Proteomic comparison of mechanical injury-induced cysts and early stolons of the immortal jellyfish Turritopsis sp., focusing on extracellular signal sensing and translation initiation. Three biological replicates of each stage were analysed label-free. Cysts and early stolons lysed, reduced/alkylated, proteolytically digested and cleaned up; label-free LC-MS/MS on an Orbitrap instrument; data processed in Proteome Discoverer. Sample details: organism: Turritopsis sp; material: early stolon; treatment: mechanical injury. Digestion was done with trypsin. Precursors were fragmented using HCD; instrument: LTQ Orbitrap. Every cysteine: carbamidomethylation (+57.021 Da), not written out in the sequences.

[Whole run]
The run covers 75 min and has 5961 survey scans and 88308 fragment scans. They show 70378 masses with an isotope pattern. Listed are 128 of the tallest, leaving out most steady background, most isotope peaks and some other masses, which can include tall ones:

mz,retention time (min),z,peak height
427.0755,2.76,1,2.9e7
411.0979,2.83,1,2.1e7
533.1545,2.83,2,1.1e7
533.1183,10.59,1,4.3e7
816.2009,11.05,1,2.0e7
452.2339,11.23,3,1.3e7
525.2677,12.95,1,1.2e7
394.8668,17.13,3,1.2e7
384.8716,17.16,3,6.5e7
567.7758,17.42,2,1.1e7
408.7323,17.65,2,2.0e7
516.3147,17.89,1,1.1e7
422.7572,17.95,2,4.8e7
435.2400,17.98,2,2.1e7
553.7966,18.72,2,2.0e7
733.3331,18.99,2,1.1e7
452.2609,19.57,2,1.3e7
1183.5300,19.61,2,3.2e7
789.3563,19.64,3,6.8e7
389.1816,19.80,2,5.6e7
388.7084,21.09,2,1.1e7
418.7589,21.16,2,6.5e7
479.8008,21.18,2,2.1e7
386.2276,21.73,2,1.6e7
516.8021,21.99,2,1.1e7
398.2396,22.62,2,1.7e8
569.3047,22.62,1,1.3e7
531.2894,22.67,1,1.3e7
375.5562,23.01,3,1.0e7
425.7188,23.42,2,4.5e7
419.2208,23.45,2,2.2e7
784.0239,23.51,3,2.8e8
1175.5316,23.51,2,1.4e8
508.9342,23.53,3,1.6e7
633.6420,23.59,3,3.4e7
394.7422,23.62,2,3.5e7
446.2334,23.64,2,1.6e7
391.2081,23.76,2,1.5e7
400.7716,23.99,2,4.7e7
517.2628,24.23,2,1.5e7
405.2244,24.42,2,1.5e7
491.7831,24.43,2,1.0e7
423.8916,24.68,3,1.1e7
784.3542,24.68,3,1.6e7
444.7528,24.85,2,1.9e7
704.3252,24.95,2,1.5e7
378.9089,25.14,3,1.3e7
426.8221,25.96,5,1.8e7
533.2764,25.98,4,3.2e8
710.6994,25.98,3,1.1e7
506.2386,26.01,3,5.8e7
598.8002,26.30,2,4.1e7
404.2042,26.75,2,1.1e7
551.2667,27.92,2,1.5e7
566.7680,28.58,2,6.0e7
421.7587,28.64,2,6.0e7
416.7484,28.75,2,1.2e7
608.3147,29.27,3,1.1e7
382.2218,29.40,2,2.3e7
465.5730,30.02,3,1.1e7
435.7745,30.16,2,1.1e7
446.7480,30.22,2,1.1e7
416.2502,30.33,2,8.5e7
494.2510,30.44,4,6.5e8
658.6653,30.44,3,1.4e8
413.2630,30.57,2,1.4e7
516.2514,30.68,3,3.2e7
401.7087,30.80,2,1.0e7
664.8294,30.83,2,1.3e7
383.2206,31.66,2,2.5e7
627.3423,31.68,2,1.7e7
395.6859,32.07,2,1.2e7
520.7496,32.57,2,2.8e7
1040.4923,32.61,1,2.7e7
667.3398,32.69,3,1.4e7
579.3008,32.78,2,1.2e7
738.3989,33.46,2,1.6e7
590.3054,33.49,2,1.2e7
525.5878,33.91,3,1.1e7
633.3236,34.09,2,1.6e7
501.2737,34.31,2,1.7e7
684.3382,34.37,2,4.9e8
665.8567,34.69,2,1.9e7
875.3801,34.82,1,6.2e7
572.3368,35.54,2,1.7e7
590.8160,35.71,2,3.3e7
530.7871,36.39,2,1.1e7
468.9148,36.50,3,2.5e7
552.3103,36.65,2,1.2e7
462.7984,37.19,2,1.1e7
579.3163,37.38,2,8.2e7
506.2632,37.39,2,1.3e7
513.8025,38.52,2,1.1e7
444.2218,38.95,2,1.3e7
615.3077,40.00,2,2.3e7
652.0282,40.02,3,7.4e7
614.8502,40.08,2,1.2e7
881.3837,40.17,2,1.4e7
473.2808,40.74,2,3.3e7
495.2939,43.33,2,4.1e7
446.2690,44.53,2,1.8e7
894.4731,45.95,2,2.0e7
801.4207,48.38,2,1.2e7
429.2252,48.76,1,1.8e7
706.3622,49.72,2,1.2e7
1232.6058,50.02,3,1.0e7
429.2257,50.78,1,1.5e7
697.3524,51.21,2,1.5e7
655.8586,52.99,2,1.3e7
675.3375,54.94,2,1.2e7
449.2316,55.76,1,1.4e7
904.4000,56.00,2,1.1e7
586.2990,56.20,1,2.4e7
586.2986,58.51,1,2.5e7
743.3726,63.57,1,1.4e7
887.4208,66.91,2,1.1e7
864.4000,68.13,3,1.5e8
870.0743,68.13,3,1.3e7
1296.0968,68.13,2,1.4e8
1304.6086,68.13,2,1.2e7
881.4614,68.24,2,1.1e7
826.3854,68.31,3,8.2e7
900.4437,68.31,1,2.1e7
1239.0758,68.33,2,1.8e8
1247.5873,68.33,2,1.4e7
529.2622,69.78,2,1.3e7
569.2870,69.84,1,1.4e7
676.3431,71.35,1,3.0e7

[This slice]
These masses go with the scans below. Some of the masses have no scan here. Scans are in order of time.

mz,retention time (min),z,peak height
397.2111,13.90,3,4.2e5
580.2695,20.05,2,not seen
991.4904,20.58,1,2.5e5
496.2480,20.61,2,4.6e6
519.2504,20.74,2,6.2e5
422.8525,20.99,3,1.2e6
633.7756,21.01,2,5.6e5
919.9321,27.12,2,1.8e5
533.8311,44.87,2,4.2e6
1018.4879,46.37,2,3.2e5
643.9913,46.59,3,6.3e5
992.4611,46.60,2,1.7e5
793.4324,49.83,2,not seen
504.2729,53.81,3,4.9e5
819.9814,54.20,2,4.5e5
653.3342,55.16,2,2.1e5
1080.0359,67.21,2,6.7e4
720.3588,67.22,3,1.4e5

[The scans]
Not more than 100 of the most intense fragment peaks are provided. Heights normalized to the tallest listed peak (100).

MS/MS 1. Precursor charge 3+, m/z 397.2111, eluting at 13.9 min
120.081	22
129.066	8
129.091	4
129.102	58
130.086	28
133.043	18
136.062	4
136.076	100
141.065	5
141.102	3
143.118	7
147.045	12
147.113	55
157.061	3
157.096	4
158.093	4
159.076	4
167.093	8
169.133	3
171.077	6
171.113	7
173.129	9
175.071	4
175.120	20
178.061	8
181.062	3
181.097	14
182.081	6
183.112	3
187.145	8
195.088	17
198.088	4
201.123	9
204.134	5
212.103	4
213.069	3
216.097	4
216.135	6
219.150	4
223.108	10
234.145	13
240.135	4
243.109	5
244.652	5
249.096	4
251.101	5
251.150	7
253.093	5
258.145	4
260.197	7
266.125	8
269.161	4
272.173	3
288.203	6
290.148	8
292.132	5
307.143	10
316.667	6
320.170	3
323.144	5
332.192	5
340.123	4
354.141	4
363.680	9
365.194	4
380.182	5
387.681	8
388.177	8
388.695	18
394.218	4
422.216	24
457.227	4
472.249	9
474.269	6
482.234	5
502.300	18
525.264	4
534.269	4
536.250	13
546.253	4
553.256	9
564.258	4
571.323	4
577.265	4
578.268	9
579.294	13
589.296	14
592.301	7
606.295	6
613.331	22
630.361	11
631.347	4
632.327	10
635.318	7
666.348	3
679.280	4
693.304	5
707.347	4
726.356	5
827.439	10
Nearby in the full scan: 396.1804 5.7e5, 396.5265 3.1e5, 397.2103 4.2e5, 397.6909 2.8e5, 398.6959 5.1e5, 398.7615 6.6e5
Candidate: no peptide assigned

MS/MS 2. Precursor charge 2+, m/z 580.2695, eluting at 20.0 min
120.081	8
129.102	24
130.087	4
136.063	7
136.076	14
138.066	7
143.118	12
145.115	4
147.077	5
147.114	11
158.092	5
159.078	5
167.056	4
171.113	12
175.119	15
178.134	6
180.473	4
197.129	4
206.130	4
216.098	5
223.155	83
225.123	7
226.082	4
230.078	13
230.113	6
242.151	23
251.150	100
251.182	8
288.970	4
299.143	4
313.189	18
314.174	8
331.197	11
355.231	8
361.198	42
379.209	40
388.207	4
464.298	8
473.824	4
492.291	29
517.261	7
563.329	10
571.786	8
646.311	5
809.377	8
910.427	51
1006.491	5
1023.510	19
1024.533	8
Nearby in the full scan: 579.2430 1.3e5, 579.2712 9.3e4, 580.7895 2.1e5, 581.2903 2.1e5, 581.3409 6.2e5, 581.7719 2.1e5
Candidate: no confident match

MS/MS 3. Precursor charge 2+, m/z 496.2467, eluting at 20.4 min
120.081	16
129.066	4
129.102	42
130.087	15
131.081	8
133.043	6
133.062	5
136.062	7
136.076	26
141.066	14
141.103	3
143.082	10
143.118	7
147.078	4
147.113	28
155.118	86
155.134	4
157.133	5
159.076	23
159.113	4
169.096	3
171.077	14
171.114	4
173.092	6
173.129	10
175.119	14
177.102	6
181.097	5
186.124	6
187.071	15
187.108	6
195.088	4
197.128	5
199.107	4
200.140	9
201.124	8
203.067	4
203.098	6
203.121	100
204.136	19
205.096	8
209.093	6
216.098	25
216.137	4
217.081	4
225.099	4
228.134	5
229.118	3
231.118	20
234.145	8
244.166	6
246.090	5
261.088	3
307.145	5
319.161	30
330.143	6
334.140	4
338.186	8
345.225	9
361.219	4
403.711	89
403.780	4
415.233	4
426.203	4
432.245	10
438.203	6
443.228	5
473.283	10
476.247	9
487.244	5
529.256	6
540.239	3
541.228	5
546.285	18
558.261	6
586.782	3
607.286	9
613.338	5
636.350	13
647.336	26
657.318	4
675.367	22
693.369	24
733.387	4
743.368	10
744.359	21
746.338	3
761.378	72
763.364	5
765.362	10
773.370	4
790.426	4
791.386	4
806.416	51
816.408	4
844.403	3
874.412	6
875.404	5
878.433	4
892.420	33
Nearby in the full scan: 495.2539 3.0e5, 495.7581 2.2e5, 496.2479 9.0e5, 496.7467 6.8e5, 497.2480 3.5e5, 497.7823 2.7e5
Candidate: VMNTNIDGK - 0.99
Ions assigned:
| m/z | ion |
|---|---|
| 129.102 | y(1)-H2O |
| 130.087 | y(1)-NH3 |
| 147.113 | y(1) |
| 186.124 | y(2)-H2O |
| 187.108 | y(2)-NH3 |
| 203.121 | a(2) |
| 204.136 | y(2) |
| 231.118 | b(2) |
| 319.161 | y(3) |
| 330.143 | NTN internal |
| 432.245 | y(4) |
| 438.203 | y(8)-NH3++ |
| 443.228 | NTNI internal |
| 487.244 | precursor-H2O++ |
| 529.256 | y(5)-NH3 |
| 546.285 | y(5) |
| 647.336 | y(6) |
| 743.368 | y(7)-H2O |
| 744.359 | y(7)-NH3 |
| 761.378 | y(7) |
| 874.412 | y(8)-H2O |
| 892.420 | y(8) |

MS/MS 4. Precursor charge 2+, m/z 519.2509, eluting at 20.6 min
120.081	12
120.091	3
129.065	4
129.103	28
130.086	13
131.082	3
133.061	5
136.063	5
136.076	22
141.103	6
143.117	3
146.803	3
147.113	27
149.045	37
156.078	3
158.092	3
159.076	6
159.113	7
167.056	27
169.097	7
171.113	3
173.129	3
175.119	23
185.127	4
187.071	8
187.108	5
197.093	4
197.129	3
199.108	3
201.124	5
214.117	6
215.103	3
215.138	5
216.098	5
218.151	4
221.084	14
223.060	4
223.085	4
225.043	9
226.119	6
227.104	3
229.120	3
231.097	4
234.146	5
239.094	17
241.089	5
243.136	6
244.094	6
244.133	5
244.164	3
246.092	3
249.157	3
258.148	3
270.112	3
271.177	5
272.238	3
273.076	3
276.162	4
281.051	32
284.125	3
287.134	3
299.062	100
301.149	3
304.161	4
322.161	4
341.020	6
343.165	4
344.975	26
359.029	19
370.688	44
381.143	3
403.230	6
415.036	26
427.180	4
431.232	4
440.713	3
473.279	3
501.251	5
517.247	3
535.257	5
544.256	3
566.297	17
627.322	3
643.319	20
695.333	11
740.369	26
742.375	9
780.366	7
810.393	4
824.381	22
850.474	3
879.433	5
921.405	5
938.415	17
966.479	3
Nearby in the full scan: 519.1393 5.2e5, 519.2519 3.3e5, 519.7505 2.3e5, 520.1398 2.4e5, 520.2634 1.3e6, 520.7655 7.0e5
Candidate: VNEEYVER - 0.99
Ions assigned:
| m/z | ion |
|---|---|
| 136.076 | immonium Y |
| 158.092 | y(1)-NH3 |
| 175.119 | y(1) |
| 197.093 | b(2)-NH3 |
| 214.117 | b(2) |
| 287.134 | y(2)-NH3 |
| 304.161 | y(2) |
| 343.165 | b(3) |
| 403.230 | y(3) |
| 566.297 | y(4) |
| 695.333 | y(5) |
| 824.381 | y(6) |
| 921.405 | y(7)-NH3 |
| 938.415 | y(7) |

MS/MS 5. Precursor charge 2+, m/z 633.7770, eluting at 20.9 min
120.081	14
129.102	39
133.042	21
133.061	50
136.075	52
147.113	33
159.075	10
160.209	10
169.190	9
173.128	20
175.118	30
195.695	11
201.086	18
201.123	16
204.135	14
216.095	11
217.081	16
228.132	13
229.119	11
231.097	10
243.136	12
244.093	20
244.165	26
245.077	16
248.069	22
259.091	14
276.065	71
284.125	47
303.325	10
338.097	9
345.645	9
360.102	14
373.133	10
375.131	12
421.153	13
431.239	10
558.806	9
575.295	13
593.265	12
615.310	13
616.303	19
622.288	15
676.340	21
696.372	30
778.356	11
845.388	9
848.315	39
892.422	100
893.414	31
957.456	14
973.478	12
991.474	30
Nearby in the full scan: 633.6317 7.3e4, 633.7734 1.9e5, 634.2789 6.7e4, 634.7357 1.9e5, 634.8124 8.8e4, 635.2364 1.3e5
Candidate: DCVSETSGHFK - 0.99
Ions assigned:
| m/z | ion |
|---|---|
| 120.081 | immonium F |
| 129.102 | y(1)-H2O |
| 133.042 | immonium C(cam) |
| 147.113 | y(1) |
| 248.069 | a(2) |
| 276.065 | b(2) |
| 375.131 | b(3) |
| 431.239 | y(3) |
| 575.295 | y(5) |
| 676.340 | y(6) |
| 892.422 | y(8) |
| 973.478 | y(9)-H2O |
| 991.474 | y(9) |

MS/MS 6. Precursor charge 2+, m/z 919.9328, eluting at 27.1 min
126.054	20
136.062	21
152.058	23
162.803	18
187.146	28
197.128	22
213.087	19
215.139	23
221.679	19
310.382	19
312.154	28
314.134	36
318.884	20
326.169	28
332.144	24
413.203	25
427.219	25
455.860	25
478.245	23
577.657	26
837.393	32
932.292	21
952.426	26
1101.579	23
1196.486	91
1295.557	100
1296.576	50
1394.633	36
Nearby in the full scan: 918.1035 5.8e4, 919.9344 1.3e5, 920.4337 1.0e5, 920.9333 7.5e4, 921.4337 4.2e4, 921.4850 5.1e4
Candidate: ITETVVDEDGNSTTETK - 0.90
Ions assigned:
| m/z | ion |
|---|---|
| 187.146 | a(2) |
| 197.128 | b(2)-H2O |
| 215.139 | b(2) |
| 314.134 | TET-H2O internal |
| 326.169 | b(3)-H2O |
| 332.144 | TET internal |
| 427.219 | b(4)-H2O |
| 478.245 | y(4) |
| 837.393 | y(8) |
| 952.426 | y(9) |
| 1196.486 | y(11) |
| 1295.557 | y(12) |
| 1394.633 | y(13) |

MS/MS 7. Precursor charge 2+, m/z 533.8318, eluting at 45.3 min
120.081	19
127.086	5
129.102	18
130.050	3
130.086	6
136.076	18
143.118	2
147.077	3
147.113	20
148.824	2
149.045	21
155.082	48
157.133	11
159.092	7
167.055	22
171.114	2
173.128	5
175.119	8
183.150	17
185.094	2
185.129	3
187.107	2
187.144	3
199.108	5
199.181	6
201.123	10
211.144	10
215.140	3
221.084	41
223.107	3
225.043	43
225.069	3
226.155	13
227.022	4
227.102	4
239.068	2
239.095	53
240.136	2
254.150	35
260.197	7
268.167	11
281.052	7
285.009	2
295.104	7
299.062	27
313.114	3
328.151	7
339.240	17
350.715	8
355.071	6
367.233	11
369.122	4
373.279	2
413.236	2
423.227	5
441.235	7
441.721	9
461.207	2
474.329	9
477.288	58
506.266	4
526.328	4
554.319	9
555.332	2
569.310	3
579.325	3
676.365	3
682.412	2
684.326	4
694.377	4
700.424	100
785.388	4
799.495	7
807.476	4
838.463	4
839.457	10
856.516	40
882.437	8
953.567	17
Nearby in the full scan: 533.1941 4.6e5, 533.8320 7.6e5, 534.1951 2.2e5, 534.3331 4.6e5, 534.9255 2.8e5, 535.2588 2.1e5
Candidate: LPGVPETILK - 0.99
Ions assigned:
| m/z | ion |
|---|---|
| 129.102 | y(1)-H2O |
| 130.086 | y(1)-NH3 |
| 147.113 | y(1) |
| 183.150 | a(2) |
| 211.144 | b(2) |
| 254.150 | PGV internal |
| 260.197 | y(2) |
| 268.167 | b(3) |
| 328.151 | PET internal |
| 339.240 | a(4) |
| 350.715 | y(6)++ |
| 367.233 | b(4) |
| 373.279 | y(3) |
| 441.235 | PETI internal |
| 474.329 | y(4) |
| 477.288 | y(9)++ |
| 554.319 | PETIL internal |
| 676.365 | b(7)-H2O |
| 682.412 | y(6)-H2O |
| 694.377 | b(7) |
| 700.424 | y(6) |
| 799.495 | y(7) |
| 856.516 | y(8) |
| 953.567 | y(9) |

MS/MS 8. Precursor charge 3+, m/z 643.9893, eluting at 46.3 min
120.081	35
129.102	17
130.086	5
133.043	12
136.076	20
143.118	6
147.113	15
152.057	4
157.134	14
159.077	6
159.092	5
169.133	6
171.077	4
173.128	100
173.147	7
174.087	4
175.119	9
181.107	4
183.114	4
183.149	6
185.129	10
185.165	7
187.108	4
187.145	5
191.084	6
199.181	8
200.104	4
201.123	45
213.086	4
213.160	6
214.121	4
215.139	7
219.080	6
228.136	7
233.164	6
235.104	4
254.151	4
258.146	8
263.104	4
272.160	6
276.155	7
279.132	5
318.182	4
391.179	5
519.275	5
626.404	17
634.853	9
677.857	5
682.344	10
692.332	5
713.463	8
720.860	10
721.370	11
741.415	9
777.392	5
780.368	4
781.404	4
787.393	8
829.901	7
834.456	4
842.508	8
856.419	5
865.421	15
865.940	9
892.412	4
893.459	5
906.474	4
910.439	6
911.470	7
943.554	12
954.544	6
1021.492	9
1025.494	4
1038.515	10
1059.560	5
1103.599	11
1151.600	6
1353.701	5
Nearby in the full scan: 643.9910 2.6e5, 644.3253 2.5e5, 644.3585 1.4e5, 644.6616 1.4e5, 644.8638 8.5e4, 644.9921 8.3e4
Candidate: SLASMSTTLQEVYKDEK - 0.99
Ions assigned:
| m/z | ion |
|---|---|
| 129.102 | y(1)-H2O |
| 130.086 | y(1)-NH3 |
| 136.076 | immonium Y |
| 147.113 | y(1) |
| 157.134 | LA-CO internal |
| 159.077 | AS internal |
| 173.128 | a(2) |
| 183.114 | b(2)-H2O |
| 185.129 | LA internal |
| 187.145 | TL-CO internal |
| 191.084 | SM-CO internal |
| 201.123 | b(2) |
| 215.139 | TL internal |
| 219.080 | SM internal |
| 254.151 | b(3)-H2O |
| 258.146 | y(2)-H2O |
| 272.160 | b(3) |
| 276.155 | y(2) |
| 391.179 | y(3) |
| 519.275 | y(4) |
| 682.344 | y(5) |
| 720.860 | y(12)++ |
| 777.392 | y(13)-H2O++ |
| 781.404 | y(6) |
| 829.901 | y(14)++ |
| 856.419 | y(15)-H2O++ |
| 865.421 | y(15)++ |
| 892.412 | b(16)++ |
| 910.439 | y(7) |
| 1021.492 | y(8)-NH3 |
| 1038.515 | y(8) |
| 1151.600 | y(9) |
| 1353.701 | y(11) |

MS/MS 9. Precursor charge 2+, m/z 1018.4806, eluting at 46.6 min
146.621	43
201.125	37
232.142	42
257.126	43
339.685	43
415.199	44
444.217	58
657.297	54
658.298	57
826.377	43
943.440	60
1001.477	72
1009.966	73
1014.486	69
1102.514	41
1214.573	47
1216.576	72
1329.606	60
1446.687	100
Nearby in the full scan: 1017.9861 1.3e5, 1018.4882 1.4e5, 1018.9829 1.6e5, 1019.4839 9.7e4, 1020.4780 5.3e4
Candidate: unassigned

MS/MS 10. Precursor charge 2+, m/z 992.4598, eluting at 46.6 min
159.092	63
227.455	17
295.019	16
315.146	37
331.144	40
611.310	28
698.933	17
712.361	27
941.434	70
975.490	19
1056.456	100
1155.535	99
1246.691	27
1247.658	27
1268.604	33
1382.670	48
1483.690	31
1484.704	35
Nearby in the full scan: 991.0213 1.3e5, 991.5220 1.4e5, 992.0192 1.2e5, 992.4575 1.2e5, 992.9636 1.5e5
Candidate: GEWQTNLVDGGDTTFSTR - 0.90
Ions assigned:
| m/z | ion |
|---|---|
| 159.092 | immonium W |
| 315.146 | WQ internal |
| 611.310 | y(5) |
| 712.361 | y(6) |
| 941.434 | y(9) |
| 1056.456 | y(10) |
| 1155.535 | y(11) |
| 1268.604 | y(12) |
| 1382.670 | y(13) |
| 1483.690 | y(14) |
| 1484.704 | y(14) iso1 |

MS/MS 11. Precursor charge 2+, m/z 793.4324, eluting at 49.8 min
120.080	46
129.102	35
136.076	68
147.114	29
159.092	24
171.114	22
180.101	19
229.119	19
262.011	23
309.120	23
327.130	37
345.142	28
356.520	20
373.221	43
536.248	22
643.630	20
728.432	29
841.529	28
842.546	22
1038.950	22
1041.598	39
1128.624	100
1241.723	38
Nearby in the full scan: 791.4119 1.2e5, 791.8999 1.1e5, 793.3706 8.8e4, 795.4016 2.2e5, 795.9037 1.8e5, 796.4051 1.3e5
Candidate: ESQISAEIELLPTR - 0.90
Ions assigned:
| m/z | ion |
|---|---|
| 327.130 | b(3)-H2O |
| 345.142 | b(3) |
| 373.221 | y(3) |
| 728.432 | y(6) |
| 1041.598 | y(9) |
| 1128.624 | y(10) |
| 1241.723 | y(11) |

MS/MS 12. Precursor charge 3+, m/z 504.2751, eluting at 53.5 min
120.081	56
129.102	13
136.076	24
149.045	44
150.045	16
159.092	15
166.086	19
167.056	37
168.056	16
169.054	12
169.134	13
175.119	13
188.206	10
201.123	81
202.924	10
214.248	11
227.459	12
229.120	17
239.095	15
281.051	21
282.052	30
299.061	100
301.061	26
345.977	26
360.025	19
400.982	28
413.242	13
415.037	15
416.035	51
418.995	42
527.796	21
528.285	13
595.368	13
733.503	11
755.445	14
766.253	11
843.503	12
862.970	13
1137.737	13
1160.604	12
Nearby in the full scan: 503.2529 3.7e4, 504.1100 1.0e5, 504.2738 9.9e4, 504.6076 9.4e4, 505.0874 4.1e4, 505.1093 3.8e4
Candidate: no peptide assigned

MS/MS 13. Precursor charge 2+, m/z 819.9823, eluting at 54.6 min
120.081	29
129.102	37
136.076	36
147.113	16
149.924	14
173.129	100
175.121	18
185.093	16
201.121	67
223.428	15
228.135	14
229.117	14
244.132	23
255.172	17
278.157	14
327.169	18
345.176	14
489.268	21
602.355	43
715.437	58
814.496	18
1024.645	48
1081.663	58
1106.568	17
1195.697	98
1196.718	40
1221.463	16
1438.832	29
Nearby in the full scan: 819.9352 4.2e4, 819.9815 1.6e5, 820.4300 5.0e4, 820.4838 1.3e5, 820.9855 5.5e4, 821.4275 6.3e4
Candidate: TVSGVNGPLVILDQVK - 0.99
Ions assigned:
| m/z | ion |
|---|---|
| 129.102 | y(1)-H2O |
| 147.113 | y(1) |
| 173.129 | a(2) |
| 201.121 | b(2) |
| 228.135 | QV internal |
| 229.117 | LD internal |
| 244.132 | VSG internal |
| 327.169 | b(4)-H2O |
| 345.176 | b(4) |
| 489.268 | y(4) |
| 602.355 | y(5) |
| 715.437 | y(6) |
| 814.496 | y(7) |
| 1024.645 | y(9) |
| 1081.663 | y(10) |
| 1195.697 | y(11) |
| 1438.832 | y(14) |

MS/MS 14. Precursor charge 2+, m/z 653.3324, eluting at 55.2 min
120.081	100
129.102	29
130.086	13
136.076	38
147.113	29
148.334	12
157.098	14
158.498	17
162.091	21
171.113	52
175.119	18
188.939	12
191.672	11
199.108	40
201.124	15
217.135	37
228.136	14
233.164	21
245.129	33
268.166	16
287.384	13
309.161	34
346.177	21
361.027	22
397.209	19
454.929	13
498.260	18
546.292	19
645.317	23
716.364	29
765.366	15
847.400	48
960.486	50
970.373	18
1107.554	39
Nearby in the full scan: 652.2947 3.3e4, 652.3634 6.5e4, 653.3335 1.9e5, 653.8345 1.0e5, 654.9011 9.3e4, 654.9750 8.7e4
Candidate: TPFLMAFTSYK - 0.99
Ions assigned:
| m/z | ion |
|---|---|
| 120.081 | immonium F |
| 129.102 | y(1)-H2O |
| 130.086 | y(1)-NH3 |
| 136.076 | immonium Y |
| 147.113 | y(1) |
| 171.113 | a(2) |
| 199.108 | b(2) |
| 217.135 | PF-CO internal |
| 245.129 | PF internal |
| 346.177 | b(3) |
| 397.209 | y(3) |
| 498.260 | y(4) |
| 716.364 | y(6) |
| 847.400 | y(7) |
| 960.486 | y(8) |
| 1107.554 | y(9) |

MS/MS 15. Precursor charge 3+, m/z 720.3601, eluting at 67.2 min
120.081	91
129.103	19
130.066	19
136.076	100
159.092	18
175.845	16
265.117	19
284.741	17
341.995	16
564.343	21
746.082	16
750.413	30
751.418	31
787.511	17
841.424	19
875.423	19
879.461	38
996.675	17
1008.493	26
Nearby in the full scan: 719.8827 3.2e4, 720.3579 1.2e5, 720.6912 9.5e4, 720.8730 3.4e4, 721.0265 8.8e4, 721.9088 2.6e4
Candidate: IADVLEEAFYEEGEYIIR - 0.90
Ions assigned:
| m/z | ion |
|---|---|
| 120.081 | immonium F |
| 136.076 | immonium Y |
| 564.343 | y(4) |
| 750.413 | y(6) |
| 841.424 | b(8) |
| 879.461 | y(7) |
| 1008.493 | y(8) |

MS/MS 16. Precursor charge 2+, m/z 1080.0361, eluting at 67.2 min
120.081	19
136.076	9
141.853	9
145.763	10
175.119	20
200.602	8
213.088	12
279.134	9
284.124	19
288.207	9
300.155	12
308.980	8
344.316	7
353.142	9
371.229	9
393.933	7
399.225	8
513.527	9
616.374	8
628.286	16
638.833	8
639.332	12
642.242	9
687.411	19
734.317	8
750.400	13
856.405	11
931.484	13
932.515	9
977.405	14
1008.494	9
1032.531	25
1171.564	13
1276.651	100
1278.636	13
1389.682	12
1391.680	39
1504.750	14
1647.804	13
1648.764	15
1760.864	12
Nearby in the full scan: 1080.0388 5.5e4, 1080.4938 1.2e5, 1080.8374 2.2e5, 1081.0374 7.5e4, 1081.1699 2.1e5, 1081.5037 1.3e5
Candidate: IADVLEEAFYEEGEYIIR - 0.90
Ions assigned:
| m/z | ion |
|---|---|
| 120.081 | immonium F |
| 136.076 | immonium Y |
| 175.119 | y(1) |
| 288.207 | y(2) |
| 300.155 | b(3) |
| 371.229 | a(4) |
| 399.225 | b(4) |
| 750.400 | y(6) |
| 1008.494 | y(8) |
| 1171.564 | y(9) |
| 1389.682 | y(11) |
| 1760.864 | y(14) |
Likely also present: GINESDMVMMPDASSAVLDPFTEDATLNIR/3 at m/z 1080.50, with y(5) 616.374, y(6) 687.411, y(8) 931.484, b(9) 977.405, y(9) 1032.531, y(11) 1276.651, y(12) 1391.680

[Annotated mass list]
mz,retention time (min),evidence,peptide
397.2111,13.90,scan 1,unknown
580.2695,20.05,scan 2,unknown
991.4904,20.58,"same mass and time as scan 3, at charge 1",VMNTNIDGK
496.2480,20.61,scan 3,VMNTNIDGK
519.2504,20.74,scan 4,VNEEYVER
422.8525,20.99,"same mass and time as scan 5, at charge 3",DCVSETSGHFK
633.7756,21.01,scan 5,DCVSETSGHFK
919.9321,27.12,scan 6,ITETVVDEDGNSTTETK
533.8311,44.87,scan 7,LPGVPETILK
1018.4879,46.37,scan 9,unknown
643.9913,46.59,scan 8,SLASMSTTLQEVYKDEK
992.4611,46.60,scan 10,GEWQTNLVDGGDTTFSTR
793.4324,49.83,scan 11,ESQISAEIELLPTR
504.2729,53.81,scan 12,unknown
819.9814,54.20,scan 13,TVSGVNGPLVILDQVK
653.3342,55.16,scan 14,TPFLMAFTSYK
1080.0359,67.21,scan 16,IADVLEEAFYEEGEYIIR
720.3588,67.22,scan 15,IADVLEEAFYEEGEYIIR